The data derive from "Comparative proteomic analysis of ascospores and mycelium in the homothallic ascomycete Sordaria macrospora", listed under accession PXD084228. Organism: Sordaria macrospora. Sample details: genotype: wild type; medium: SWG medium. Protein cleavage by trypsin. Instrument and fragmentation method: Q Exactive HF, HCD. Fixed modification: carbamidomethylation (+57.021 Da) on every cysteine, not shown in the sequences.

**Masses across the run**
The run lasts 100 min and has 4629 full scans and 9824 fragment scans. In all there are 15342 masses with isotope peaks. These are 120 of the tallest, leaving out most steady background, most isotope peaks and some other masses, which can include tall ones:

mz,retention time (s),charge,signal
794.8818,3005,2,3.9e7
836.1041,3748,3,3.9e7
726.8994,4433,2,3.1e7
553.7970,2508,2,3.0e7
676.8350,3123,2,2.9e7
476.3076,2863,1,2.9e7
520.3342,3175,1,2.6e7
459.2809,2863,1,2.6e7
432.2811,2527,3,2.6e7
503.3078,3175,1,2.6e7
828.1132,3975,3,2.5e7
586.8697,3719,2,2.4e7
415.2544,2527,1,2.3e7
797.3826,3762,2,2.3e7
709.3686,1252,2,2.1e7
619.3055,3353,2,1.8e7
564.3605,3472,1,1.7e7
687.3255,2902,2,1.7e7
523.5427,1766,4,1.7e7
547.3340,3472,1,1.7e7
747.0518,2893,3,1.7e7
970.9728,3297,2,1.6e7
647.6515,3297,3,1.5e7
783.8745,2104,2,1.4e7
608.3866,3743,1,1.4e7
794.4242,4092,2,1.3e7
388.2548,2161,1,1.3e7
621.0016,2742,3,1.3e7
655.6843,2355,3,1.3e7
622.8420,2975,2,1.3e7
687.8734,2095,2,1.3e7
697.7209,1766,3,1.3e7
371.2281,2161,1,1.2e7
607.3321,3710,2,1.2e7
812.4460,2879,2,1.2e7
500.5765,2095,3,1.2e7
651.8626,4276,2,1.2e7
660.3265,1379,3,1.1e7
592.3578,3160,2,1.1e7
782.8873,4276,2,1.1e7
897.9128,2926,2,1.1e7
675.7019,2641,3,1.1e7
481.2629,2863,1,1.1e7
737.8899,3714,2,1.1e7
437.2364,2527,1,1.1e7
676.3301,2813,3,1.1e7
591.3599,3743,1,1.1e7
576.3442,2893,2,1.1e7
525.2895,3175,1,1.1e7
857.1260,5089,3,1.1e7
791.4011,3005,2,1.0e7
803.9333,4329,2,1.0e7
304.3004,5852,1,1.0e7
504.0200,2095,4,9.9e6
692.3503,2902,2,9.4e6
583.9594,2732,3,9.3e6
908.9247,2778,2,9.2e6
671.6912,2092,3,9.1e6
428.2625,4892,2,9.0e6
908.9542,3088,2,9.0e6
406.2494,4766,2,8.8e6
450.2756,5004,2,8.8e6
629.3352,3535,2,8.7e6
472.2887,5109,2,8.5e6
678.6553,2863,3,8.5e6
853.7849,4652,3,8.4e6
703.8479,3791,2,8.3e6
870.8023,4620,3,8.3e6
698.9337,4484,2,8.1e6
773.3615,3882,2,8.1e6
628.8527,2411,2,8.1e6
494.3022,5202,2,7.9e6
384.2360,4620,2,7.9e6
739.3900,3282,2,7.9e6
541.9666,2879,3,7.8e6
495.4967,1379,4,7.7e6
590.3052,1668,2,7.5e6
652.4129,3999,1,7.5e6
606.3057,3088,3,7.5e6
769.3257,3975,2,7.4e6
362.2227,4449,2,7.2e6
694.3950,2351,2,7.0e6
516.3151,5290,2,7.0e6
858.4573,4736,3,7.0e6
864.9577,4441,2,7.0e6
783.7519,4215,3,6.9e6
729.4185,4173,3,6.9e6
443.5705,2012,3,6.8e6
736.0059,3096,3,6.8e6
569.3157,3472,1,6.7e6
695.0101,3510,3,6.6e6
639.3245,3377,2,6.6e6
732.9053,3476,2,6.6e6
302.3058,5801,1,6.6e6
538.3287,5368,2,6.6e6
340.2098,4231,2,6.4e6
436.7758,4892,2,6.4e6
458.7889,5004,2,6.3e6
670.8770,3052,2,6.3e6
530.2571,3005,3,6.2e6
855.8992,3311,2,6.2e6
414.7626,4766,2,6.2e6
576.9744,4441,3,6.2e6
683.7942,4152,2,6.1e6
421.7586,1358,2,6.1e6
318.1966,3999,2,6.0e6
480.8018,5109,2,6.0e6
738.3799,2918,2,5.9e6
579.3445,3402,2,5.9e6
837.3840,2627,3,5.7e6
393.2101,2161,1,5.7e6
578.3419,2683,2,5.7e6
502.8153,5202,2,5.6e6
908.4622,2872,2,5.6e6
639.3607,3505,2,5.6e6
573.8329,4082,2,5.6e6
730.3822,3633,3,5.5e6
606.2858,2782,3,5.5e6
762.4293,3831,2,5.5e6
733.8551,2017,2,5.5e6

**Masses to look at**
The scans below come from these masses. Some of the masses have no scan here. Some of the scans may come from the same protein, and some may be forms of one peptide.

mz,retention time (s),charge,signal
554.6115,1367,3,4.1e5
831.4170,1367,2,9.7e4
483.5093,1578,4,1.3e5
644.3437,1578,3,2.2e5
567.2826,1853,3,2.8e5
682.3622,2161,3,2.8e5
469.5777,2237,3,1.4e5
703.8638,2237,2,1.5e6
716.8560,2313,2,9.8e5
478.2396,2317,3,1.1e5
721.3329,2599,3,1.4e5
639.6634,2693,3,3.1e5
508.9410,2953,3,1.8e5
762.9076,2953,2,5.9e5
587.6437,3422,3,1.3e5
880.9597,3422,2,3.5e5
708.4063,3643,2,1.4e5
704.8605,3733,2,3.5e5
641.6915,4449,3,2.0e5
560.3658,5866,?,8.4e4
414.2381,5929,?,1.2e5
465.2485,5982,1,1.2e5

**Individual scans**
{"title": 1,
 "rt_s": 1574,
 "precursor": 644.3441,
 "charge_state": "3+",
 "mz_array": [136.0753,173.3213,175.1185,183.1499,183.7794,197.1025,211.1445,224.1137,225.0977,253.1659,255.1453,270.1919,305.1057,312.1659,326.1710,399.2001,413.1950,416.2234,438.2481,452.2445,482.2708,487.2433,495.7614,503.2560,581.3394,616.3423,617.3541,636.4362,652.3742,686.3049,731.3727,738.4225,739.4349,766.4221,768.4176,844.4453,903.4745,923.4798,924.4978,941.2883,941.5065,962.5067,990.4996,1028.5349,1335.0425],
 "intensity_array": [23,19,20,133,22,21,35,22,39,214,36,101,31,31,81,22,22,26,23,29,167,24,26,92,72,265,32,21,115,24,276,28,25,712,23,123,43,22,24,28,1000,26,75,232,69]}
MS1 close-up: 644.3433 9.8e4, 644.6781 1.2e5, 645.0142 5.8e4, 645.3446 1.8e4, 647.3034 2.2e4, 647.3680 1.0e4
Ion assignments: 175.1185 is y1+ +R | 416.2234 is y4+ +SGP | 503.2560 is y5+ +S | 616.3423 is y6+ +L | 731.3727 is y7+ +D | 844.4453 is y8+ +I | 941.5065 is y9+ +P | 1028.5349 is y10+ +S | 270.1919 is b2+ +IR | 482.2708 is b4+ +PD | 581.3394 is b5+ +V | 652.3742 is b6+ +A | 766.4221 is b7+ +N | 903.4745 is b8+ +H | 452.2445 is b8++ | 990.4996 is b9+ +S | 495.7614 is b9++ | 255.1453 is y2-NH3+ | 312.1659 is y3-NH3+ | 399.2001 is y4-NH3+ | 923.4798 is y9-H2O+ | 253.1659 is b2-NH3+ | 487.2433 is b9-NH3++ | 738.4225 is a7+ | 183.1499 is int(PI-CO) | 197.1025 is int(HS-CO) | 211.1445 is int(PI) | 225.0977 is int(HS) | 326.1710 is int(PID)
Peptide: IRPDVANHSPIDLSSGPR
Probability: 99%
From: Presequence protease, mitochondrial (SMACR_03968, A0A8S9A362)

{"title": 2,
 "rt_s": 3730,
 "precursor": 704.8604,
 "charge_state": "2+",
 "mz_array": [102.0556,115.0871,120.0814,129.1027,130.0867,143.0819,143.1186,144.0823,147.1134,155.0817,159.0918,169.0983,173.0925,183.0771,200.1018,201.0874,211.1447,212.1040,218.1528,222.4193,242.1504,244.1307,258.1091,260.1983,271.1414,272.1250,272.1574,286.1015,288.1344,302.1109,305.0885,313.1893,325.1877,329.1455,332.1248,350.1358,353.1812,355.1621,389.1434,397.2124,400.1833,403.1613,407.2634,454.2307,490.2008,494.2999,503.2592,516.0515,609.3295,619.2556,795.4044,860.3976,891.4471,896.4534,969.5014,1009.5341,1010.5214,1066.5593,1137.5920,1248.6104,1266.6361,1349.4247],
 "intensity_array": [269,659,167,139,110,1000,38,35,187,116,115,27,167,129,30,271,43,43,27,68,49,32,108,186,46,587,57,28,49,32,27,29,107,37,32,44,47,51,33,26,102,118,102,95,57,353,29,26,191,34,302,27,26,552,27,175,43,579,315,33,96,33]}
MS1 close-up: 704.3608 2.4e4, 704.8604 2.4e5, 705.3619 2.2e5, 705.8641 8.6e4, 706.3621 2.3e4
Ion assignments: 147.1134 is y1+ +K | 260.1983 is y2+ +L | 407.2634 is y3+ +F | 494.2999 is y4+ +S | 609.3295 is y5+ +D | 795.4044 is y6+ +W | 896.4534 is y7+ +T | 1009.5341 is y8+ +L | 1066.5593 is y9+ +G | 1137.5920 is y10+ +A | 1266.6361 is y11+ +E | 143.0819 is b2+ +AA | 272.1250 is b3+ +E | 400.1833 is b5+ +AG | 129.1027 is y1-H2O+ | 130.0867 is y1-NH3+ | 1248.6104 is y11-H2O+ | 115.0871 is a2+ | 244.1307 is a3+ | 173.0925 is int(AE-CO) | 183.0771 is int(AE-H2O) | 201.0874 is int(AE) | 242.1504 is int(AGL) | 258.1091 is int(EAG) | 288.1344 is int(TW) | 329.1455 is int(AEAG) | 332.1248 is int(DSF-H2O) | 350.1358 is int(DSF) | 389.1434 is int(WDS) | 403.1613 is int(TWD) | 102.0556 is Imm-E | 120.0814 is Imm-F | 159.0918 is Imm-W
Peptide: AAEAGLTWDSFLK
Probability: 99%
From: Presequence protease, mitochondrial (SMACR_03968, A0A8S9A362)

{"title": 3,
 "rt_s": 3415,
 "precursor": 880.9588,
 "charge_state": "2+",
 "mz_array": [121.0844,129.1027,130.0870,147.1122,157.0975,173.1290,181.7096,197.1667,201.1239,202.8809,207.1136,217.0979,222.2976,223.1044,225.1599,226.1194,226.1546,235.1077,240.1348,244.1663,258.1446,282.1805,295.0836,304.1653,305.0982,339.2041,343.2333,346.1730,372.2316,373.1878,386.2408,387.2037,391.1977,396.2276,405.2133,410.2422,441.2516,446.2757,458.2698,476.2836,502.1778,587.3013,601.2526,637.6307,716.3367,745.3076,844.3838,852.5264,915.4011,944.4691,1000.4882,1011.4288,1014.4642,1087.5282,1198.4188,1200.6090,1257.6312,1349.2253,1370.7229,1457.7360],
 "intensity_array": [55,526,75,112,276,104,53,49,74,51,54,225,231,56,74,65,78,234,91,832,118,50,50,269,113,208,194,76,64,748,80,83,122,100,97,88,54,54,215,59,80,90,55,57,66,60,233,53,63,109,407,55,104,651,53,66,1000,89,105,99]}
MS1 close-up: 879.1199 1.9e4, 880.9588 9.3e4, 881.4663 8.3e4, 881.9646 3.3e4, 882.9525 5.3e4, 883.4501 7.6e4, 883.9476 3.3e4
Ion assignments: 147.1122 is y1+ +K | 244.1663 is y2+ +P | 343.2333 is y3+ +V | 587.3013 is y5+ +ED | 716.3367 is y6+ +E | 1000.4882 is y9+ +GVQ | 1087.5282 is y10+ +S | 1200.6090 is y11+ +L | 1257.6312 is y12+ +G | 1370.7229 is y13+ +I | 1457.7360 is y14+ +S | 157.0975 is b2+ +GV | 304.1653 is b3+ +F | 391.1977 is b4+ +S | 130.0870 is y1-NH3+ | 226.1546 is y2-H2O+ | 373.1878 is b4-H2O+ | 129.1027 is a2+ | 173.1290 is int(SI-CO) | 201.1239 is int(SI) | 207.1136 is int(FS-CO) | 217.0979 is int(FS-H2O) | 235.1077 is int(FS) | 240.1348 is int(SIG-H2O) | 258.1446 is int(SIG) | 405.2133 is int(FSIG) | 502.1778 is int(QEED)
Peptide: GVFSIGLSGVQEEDVPK
Probability: 99%
From: Presequence protease, mitochondrial (SMACR_03968, A0A8S9A362)

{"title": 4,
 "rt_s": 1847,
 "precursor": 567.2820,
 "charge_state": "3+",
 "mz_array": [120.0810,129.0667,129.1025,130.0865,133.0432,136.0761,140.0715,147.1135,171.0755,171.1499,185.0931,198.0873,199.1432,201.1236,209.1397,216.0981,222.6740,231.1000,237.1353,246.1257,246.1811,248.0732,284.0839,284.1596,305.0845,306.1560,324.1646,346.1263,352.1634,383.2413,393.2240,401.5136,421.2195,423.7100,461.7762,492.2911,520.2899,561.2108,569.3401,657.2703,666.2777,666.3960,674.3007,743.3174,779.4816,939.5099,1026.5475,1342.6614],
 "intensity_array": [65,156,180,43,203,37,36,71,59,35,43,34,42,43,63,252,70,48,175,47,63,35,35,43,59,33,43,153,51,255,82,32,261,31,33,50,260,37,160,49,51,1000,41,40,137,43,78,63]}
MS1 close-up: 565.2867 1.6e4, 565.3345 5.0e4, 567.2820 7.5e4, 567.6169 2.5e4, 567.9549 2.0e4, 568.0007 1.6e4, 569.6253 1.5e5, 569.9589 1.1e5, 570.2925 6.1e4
Ion assignments: 147.1135 is y1+ +K | 246.1811 is y2+ +V | 383.2413 is y3+ +H | 569.3401 is y5+ +SV | 666.3960 is y6+ +P | 779.4816 is y7+ +L | 939.5099 is y8+ +C | 1026.5475 is y9+ +S | 216.0981 is b2+ +TN | 561.2108 is b5+ +TED | 674.3007 is b6+ +L | 129.1025 is y1-H2O+ | 130.0865 is y1-NH3+ | 198.0873 is b2-H2O+ | 657.2703 is b6-NH3+ | 743.3174 is b7-H2O+ | 185.0931 is int(PS) | 201.1236 is int(LS) | 209.1397 is int(VH-CO) | 231.1000 is int(TE) | 237.1353 is int(VH) | 284.1596 is int(PSV) | 306.1560 is int(SVH-H2O) | 324.1646 is int(SVH) | 346.1263 is int(TED) | 421.2195 is int(PSVH) | 520.2899 is int(PSVHV) | 133.0432 is Imm-C(cam)
Peptide: TNTEDLSCLPSVHVK
Probability: 99%
From: Presequence protease, mitochondrial (SMACR_03968, A0A8S9A362)

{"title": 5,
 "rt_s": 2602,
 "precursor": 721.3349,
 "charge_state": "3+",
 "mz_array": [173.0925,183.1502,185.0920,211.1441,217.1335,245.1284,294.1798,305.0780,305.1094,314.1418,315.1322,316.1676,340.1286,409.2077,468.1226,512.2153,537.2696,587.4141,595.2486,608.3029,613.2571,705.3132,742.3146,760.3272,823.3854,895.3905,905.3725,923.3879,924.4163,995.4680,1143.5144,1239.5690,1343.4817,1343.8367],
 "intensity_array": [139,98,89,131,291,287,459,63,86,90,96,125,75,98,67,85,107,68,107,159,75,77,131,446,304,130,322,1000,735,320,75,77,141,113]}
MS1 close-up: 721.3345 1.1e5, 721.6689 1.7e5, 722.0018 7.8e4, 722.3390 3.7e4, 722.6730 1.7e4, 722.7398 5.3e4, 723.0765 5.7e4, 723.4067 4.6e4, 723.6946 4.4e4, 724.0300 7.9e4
Ion assignments: 294.1798 is y2+ +FK | 409.2077 is y3+ +D | 537.2696 is y4+ +Q | 608.3029 is y5+ +A | 823.3854 is y7+ +TN | 995.4680 is y9+ +AT | 173.0925 is b2+ +TA | 512.2153 is b5+ +SDH | 613.2571 is b6+ +T | 760.3272 is b7+ +F | 923.3879 is b8+ +Y | 705.3132 is y6-NH3+ | 595.2486 is b6-H2O+ | 742.3146 is b7-H2O+ | 905.3725 is b8-H2O+ | 895.3905 is a8+ | 217.1335 is int(PF-CO) | 245.1284 is int(PF) | 315.1322 is int(AQD) | 316.1676 is int(PFA)
Peptide: TASDHTFYPFATTNAQDFK
Probability: 99%
From: Presequence protease, mitochondrial (SMACR_03968, A0A8S9A362)

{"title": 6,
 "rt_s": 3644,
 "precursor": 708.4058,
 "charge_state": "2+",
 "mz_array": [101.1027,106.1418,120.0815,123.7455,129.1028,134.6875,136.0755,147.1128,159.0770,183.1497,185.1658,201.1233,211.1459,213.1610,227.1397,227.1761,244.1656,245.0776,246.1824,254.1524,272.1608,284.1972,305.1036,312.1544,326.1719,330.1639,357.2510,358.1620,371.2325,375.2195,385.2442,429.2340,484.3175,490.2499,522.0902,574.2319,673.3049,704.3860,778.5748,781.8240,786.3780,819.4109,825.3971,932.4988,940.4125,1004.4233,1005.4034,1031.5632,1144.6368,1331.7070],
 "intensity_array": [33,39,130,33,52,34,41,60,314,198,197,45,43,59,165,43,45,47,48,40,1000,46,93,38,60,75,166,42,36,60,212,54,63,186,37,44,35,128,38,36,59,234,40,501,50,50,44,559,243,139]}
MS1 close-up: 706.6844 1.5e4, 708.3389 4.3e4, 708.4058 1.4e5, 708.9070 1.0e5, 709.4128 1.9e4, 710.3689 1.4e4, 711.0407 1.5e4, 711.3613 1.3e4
Ion assignments: 147.1128 is y1+ +K | 246.1824 is y2+ +V | 375.2195 is y3+ +E | 490.2499 is y4+ +D | 704.3860 is y6+ +TI | 819.4109 is y7+ +D | 932.4988 is y8+ +I | 1031.5632 is y9+ +V | 1144.6368 is y10+ +I | 159.0770 is b2+ +TG | 272.1608 is b3+ +L | 385.2442 is b4+ +I | 484.3175 is b5+ +V | 129.1028 is y1-H2O+ | 254.1524 is b3-H2O+ | 244.1656 is a3+ | 357.2510 is a4+ | 185.1658 is int(IV-CO) | 213.1610 is int(IV) | 227.1761 is int(LI) | 245.0776 is int(DE) | 284.1972 is int(GLI) | 312.1544 is int(IDT-H2O) | 330.1639 is int(IDT) | 358.1620 is int(IDE) | 429.2340 is int(VIDT)
Peptide: TGLIVIDTIDEVK
Probability: 99%
From: tRNA ligase (SMACR_07337, A0A8S8ZJL0)

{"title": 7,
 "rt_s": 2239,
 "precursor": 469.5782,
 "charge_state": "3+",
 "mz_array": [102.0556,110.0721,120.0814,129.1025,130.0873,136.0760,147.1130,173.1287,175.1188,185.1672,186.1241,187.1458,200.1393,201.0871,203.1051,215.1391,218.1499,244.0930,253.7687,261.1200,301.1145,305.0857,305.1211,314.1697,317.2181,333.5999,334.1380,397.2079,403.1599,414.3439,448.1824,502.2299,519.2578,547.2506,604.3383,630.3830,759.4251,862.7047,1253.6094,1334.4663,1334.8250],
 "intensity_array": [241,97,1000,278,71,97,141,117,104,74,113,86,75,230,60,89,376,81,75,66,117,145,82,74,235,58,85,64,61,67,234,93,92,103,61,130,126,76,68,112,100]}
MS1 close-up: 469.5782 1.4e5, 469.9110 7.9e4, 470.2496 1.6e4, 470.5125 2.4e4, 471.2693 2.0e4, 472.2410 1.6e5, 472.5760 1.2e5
Ion assignments: 147.1130 is y1+ +K | 218.1499 is y2+ +A | 317.2181 is y3+ +V | 630.3830 is y6+ +AEL | 759.4251 is y7+ +E | 334.1380 is b3+ +FGE | 448.1824 is b4+ +N | 547.2506 is b5+ +V | 129.1025 is y1-H2O+ | 130.0873 is y1-NH3+ | 200.1393 is y2-H2O+ | 519.2578 is a5+ | 201.0871 is int(EA) | 244.0930 is int(EN) | 301.1145 is int(GEN) | 314.1697 is int(AEL) | 102.0556 is Imm-E | 120.0814 is Imm-F
Peptide: FGENVTEAELVAK
Probability: 99%
From: C-1-tetrahydrofolate synthase, cytoplasmic (SMACR_06300, A0A8S9A023)

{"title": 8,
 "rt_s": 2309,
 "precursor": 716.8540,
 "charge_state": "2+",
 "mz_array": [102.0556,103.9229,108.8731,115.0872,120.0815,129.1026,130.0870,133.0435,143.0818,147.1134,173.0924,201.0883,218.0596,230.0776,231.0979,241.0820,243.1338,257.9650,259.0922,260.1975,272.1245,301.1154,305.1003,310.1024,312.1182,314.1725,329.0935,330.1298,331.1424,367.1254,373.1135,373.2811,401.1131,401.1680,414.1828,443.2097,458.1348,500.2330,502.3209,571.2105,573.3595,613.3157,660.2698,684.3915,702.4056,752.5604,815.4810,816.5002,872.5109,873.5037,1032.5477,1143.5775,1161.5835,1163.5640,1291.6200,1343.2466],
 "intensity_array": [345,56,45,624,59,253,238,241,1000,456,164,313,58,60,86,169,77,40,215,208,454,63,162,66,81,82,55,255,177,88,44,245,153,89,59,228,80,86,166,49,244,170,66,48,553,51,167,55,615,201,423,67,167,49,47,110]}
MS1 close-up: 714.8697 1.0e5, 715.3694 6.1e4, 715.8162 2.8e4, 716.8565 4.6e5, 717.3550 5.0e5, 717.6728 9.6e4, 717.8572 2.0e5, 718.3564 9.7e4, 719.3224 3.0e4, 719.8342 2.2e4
Ion assignments: 147.1134 is y1+ +K | 260.1975 is y2+ +I | 373.2811 is y3+ +L | 502.3209 is y4+ +E | 573.3595 is y5+ +A | 702.4056 is y6+ +E | 815.4810 is y7+ +I | 872.5109 is y8+ +G | 1032.5477 is y9+ +C | 1161.5835 is y10+ +E | 143.0818 is b2+ +AA | 272.1245 is b3+ +E | 401.1680 is b4+ +E | 129.1026 is y1-H2O+ | 130.0870 is y1-NH3+ | 684.3915 is y6-H2O+ | 1143.5775 is y10-H2O+ | 115.0872 is a2+ | 173.0924 is int(AE-CO) | 201.0883 is int(AE) | 218.0596 is int(CG) | 231.0979 is int(EE-CO) | 241.0820 is int(EE-H2O) | 243.1338 is int(IE) | 259.0922 is int(EE) | 312.1182 is int(AEE-H2O) | 314.1725 is int(IEA) | 330.1298 is int(AEE) | 331.1424 is int(CGI) | 102.0556 is Imm-E | 133.0435 is Imm-C(cam)
Peptide: AAEECGIEAELIK
Probability: 99%
From: C-1-tetrahydrofolate synthase, cytoplasmic (SMACR_06300, A0A8S9A023)

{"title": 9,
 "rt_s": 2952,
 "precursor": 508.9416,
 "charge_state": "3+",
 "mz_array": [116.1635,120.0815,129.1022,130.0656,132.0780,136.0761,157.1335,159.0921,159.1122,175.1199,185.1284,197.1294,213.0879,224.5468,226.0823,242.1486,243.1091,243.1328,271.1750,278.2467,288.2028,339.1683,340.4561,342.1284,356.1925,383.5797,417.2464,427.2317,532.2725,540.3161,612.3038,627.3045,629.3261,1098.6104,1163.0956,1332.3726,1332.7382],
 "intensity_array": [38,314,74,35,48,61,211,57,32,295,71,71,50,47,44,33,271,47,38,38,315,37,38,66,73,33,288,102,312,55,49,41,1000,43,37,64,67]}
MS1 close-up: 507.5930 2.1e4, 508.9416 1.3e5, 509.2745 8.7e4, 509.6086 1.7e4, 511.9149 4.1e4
Ion assignments: 175.1199 is y1+ +R | 288.2028 is y2+ +L | 417.2464 is y3+ +E | 532.2725 is y4+ +D | 629.3261 is y5+ +P | 185.1284 is b2+ +AI | 427.2317 is b4+ +NQ | 540.3161 is b5+ +L | 612.3038 is y5-NH3+ | 157.1335 is a2+ | 271.1750 is a3+ | 213.0879 is int(PD) | 242.1486 is int(QL) | 243.1091 is int(NQ) | 243.1328 is int(LE) | 342.1284 is int(PDE) | 356.1925 is int(INQ)
Peptide: AINQLENLPDELR
Probability: 99%
From: Presequence protease, mitochondrial (SMACR_03968, A0A8S9A362)

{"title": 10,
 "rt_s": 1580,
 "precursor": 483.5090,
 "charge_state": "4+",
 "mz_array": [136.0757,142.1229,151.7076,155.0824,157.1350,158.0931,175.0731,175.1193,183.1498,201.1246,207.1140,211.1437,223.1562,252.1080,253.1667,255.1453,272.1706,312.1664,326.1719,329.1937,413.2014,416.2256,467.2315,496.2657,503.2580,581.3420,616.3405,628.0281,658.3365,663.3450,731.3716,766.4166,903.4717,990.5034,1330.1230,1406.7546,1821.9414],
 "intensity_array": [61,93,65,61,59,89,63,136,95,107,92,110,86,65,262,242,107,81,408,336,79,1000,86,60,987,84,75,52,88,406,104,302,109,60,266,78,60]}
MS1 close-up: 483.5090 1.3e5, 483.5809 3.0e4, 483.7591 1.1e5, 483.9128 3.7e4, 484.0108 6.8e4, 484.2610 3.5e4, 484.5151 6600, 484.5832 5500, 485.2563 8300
The same neutral mass as scan 1, in a different charge state and at about the same time. The peaks in common include scan 1's b7+, b8+, b9+, y1+, y4+, y5+, y6+ and y7+.
Ion assignments: 175.1193 is y1+ +R | 272.1706 is y2+ +P | 329.1937 is y3+ +G | 416.2256 is y4+ +S | 503.2580 is y5+ +S | 616.3405 is y6+ +L | 731.3716 is y7+ +D | 581.3420 is b5+ | 766.4166 is b7+ +AN | 903.4717 is b8+ +H | 990.5034 is b9+ +S | 658.3365 is b12++ +PID | 158.0931 is y1-NH3+ | 255.1453 is y2-NH3+ | 312.1664 is y3-NH3+ | 253.1667 is b2-NH3+ | 155.0824 is int(GP) | 175.0731 is int(SS) | 183.1498 is int(PI-CO) | 201.1246 is int(LS) | 211.1437 is int(PI) | 252.1080 is int(NH) | 326.1719 is int(PID) | 413.2014 is int(SPID)
Peptide: IRPDVANHSPIDLSSGPR
Probability: 99%
From: Presequence protease, mitochondrial (SMACR_03968, A0A8S9A362)

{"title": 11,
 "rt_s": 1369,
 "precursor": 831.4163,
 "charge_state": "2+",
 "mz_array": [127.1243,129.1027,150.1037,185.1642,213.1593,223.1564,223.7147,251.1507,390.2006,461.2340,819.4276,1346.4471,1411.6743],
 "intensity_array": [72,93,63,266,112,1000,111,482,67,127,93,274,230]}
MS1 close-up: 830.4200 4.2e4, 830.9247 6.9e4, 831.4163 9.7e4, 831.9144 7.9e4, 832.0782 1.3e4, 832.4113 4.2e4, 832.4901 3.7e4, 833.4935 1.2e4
Ion assignments: 390.2006 is y3+ +NEK | 461.2340 is y4+ +A | 819.4276 is y8+ | 1411.6743 is y13+ | 251.1507 is b2+ +HI | 129.1027 is y1-H2O+ | 223.1564 is a2+
Peptide: HISEYNVTSAVANEK
Probability: 90%
From: C-1-tetrahydrofolate synthase, cytoplasmic (SMACR_06300, A0A8S9A023)

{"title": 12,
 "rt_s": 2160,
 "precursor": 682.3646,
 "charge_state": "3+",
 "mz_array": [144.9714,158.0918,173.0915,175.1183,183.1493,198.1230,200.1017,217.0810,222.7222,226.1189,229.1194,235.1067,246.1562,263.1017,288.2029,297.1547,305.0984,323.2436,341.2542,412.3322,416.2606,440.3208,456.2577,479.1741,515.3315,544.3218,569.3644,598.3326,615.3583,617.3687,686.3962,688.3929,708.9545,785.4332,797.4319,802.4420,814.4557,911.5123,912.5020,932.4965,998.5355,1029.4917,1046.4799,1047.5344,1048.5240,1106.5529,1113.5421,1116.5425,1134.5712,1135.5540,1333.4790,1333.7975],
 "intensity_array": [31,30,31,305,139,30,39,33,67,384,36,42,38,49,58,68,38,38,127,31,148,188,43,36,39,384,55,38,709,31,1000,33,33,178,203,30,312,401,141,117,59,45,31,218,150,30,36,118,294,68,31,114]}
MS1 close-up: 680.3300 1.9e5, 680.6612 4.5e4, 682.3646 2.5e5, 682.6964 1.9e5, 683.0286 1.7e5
Ion assignments: 175.1183 is y1+ +R | 288.2029 is y2+ +I | 416.2606 is y3+ +Q | 544.3218 is y4+ +Q | 615.3583 is y5+ +A | 686.3962 is y6+ +A | 814.4557 is y7+ +Q | 911.5123 is y8+ +P | 456.2577 is y8++ | 998.5355 is y9+ +S | 341.2542 is b3+ +KLV | 440.3208 is b4+ +V | 569.3644 is b5+ +E | 785.4332 is b7+ +TD | 932.4965 is b8+ +F | 1047.5344 is b9+ +D | 1134.5712 is b10+ +S | 158.0918 is y1-NH3+ | 598.3326 is y5-NH3+ | 797.4319 is y7-NH3+ | 323.2436 is b3-H2O+ | 1116.5425 is b10-H2O+ | 198.1230 is int(PQ-CO) | 200.1017 is int(QA) | 217.0810 is int(TD) | 226.1189 is int(PQ) | 229.1194 is int(VE) | 235.1067 is int(DF-CO) | 263.1017 is int(DF) | 297.1547 is int(PQA) | 479.1741 is int(TDFD)
Peptide: KLVVETDFDSPQAAQQIR
Probability: 99%
From: Presequence protease, mitochondrial (SMACR_03968, A0A8S9A362)

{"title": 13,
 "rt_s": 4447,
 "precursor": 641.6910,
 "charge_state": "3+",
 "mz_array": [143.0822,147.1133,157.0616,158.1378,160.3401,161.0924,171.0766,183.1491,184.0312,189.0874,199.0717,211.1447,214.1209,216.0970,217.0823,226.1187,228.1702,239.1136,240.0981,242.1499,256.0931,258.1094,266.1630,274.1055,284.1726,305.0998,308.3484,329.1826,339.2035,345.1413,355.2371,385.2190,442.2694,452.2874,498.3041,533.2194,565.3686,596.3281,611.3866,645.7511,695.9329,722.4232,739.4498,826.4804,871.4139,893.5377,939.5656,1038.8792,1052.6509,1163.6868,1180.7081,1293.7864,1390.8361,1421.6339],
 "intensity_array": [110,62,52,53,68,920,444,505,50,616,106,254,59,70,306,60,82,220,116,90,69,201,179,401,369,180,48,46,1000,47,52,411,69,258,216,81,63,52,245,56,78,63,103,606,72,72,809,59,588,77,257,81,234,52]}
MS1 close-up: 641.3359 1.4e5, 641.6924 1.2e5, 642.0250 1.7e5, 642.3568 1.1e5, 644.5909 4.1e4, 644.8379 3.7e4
Ion assignments: 147.1133 is y1+ +K | 284.1726 is y2+ +H | 385.2190 is y3+ +T | 498.3041 is y4+ +L | 611.3866 is y5+ +L | 739.4498 is y6+ +Q | 826.4804 is y7+ +S | 939.5656 is y8+ +L | 1052.6509 is y9+ +I | 1180.7081 is y10+ +Q | 1293.7864 is y11+ +L | 1390.8361 is y12+ +P | 695.9329 is y12++ | 189.0874 is b2+ +TS | 533.2194 is b6+ | 871.4139 is b9+ +PLQ | 266.1630 is y2-H2O+ | 722.4232 is y6-NH3+ | 1163.6868 is y10-NH3+ | 171.0766 is b2-H2O+ | 258.1094 is b3-H2O+ | 161.0924 is a2+ | 183.1491 is int(PL-CO) | 199.0717 is int(SE-H2O) | 211.1447 is int(PL) | 216.0970 is int(SQ) | 217.0823 is int(SE) | 226.1187 is int(GAP) | 239.1136 is int(TH) | 242.1499 is int(LQ) | 256.0931 is int(SEG-H2O) | 274.1055 is int(SEG) | 329.1826 is int(LSQ) | 339.2035 is int(PLQ) | 345.1413 is int(SEGA) | 355.2371 is int(LQI) | 442.2694 is int(QILS) | 452.2874 is int(PLQI) | 565.3686 is int(PLQIL)
Peptide: TSSEGAPLQILSQLLTHK
Probability: 99%
From: Presequence protease, mitochondrial (SMACR_03968, A0A8S9A362)

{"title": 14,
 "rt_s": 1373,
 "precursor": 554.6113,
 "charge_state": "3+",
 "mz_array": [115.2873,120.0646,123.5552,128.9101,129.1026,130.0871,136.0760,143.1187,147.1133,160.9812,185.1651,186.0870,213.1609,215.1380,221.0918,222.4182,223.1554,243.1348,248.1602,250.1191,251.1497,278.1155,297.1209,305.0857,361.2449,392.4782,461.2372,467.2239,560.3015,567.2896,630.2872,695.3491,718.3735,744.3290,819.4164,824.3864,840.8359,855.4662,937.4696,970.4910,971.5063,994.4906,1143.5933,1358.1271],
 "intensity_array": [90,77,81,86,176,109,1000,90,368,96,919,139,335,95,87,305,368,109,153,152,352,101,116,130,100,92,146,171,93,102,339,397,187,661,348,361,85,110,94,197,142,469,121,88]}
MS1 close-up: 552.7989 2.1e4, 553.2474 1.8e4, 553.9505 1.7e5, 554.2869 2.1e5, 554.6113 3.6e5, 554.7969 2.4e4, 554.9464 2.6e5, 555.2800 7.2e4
The same neutral mass as scan 11, at another charge and at about the same time. The peaks in common include scan 11's b2+, y4+ and y8+.
Ion assignments: 147.1133 is y1+ +K | 461.2372 is y4+ +ANE | 560.3015 is y5+ +V | 718.3735 is y7+ +SA | 819.4164 is y8+ +T | 251.1497 is b2+ +HI | 467.2239 is b4+ +SE | 630.2872 is b5+ +Y | 744.3290 is b6+ +N | 129.1026 is y1-H2O+ | 130.0871 is y1-NH3+ | 223.1554 is a2+ | 186.0870 is int(AN) | 250.1191 is int(YN-CO) | 278.1155 is int(YN) | 136.0760 is Imm-Y
Peptide: HISEYNVTSAVANEK
Probability: 99%
From: C-1-tetrahydrofolate synthase, cytoplasmic (SMACR_06300, A0A8S9A023)

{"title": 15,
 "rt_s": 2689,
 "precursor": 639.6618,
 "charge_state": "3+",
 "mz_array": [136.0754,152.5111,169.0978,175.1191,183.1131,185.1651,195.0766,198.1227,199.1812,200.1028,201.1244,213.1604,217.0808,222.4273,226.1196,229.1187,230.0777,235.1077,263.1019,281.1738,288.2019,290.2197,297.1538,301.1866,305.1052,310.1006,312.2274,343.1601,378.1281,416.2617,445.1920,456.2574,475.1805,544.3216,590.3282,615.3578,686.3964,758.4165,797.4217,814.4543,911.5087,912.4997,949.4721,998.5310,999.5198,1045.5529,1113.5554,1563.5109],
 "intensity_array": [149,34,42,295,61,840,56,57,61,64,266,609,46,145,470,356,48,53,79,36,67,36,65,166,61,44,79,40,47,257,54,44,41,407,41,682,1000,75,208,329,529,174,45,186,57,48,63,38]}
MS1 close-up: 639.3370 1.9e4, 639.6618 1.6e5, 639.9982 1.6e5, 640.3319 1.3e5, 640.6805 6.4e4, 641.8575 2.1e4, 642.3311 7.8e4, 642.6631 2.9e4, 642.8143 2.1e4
Relative to scan 12, the neutral mass is about 128.11 Da lighter. Shared peaks include scan 12's y3+, y4+, y5+, y6+, y7+, y8+, y8++ and y9+.
Ion assignments: 175.1191 is y1+ +R | 288.2019 is y2+ +I | 416.2617 is y3+ +Q | 544.3216 is y4+ +Q | 615.3578 is y5+ +A | 686.3964 is y6+ +A | 814.4543 is y7+ +Q | 911.5087 is y8+ +P | 456.2574 is y8++ | 998.5310 is y9+ +S | 1113.5554 is y10+ +D | 213.1604 is b2+ +LV | 312.2274 is b3+ +V | 797.4217 is y7-NH3+ | 185.1651 is a2+ | 198.1227 is int(PQ-CO) | 200.1028 is int(QA) | 201.1244 is int(VE-CO) | 217.0808 is int(TD) | 226.1196 is int(PQ) | 229.1187 is int(VE) | 235.1077 is int(DF-CO) | 263.1019 is int(DF) | 297.1538 is int(PQA) | 378.1281 is int(DFD) | 445.1920 is int(VETD)
Peptide: LVVETDFDSPQAAQQIR
Probability: 99%
From: Presequence protease, mitochondrial (SMACR_03968, A0A8S9A362)

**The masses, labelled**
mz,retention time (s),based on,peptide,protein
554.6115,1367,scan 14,HISEYNVTSAVANEK,"C-1-tetrahydrofolate synthase, cytoplasmic (A0A8S9A023)"
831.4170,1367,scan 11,HISEYNVTSAVANEK,"C-1-tetrahydrofolate synthase, cytoplasmic (A0A8S9A023)"
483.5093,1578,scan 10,IRPDVANHSPIDLSSGPR,"Presequence protease, mitochondrial (A0A8S9A362)"
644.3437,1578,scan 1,IRPDVANHSPIDLSSGPR,"Presequence protease, mitochondrial (A0A8S9A362)"
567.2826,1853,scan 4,TNTEDLSCLPSVHVK,"Presequence protease, mitochondrial (A0A8S9A362)"
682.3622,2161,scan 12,KLVVETDFDSPQAAQQIR,"Presequence protease, mitochondrial (A0A8S9A362)"
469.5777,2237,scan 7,FGENVTEAELVAK,"C-1-tetrahydrofolate synthase, cytoplasmic (A0A8S9A023)"
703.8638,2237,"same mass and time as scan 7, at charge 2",FGENVTEAELVAK,"C-1-tetrahydrofolate synthase, cytoplasmic (A0A8S9A023)"
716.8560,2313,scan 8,AAEECGIEAELIK,"C-1-tetrahydrofolate synthase, cytoplasmic (A0A8S9A023)"
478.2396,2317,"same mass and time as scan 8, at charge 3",AAEECGIEAELIK,"C-1-tetrahydrofolate synthase, cytoplasmic (A0A8S9A023)"
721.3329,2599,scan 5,TASDHTFYPFATTNAQDFK,"Presequence protease, mitochondrial (A0A8S9A362)"
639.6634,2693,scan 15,LVVETDFDSPQAAQQIR,"Presequence protease, mitochondrial (A0A8S9A362)"
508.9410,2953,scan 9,AINQLENLPDELR,"Presequence protease, mitochondrial (A0A8S9A362)"
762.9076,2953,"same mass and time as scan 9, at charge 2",AINQLENLPDELR,"Presequence protease, mitochondrial (A0A8S9A362)"
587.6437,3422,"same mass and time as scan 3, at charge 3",GVFSIGLSGVQEEDVPK,"Presequence protease, mitochondrial (A0A8S9A362)"
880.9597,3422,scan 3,GVFSIGLSGVQEEDVPK,"Presequence protease, mitochondrial (A0A8S9A362)"
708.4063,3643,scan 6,TGLIVIDTIDEVK,tRNA ligase (A0A8S8ZJL0)
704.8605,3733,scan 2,AAEAGLTWDSFLK,"Presequence protease, mitochondrial (A0A8S9A362)"
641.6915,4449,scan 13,TSSEGAPLQILSQLLTHK,"Presequence protease, mitochondrial (A0A8S9A362)"
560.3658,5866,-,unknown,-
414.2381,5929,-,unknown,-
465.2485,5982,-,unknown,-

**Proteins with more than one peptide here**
- Scans 1, 2, 3, 4, 5, 9, 10, 12, 13 and 15: 9 peptides of Presequence protease, mitochondrial (SMACR_03968, A0A8S9A362). These scans cover residues 120-138, 278-295, 374-390, 542-556, 592-604, 678-695, 720-732 and 842-859 of its 1012 residues.
- Scans 7, 8, 11 and 14: 3 peptides of C-1-tetrahydrofolate synthase, cytoplasmic (SMACR_06300, A0A8S9A023). These scans cover residues 266-291 and 313-327 of its 1150 residues.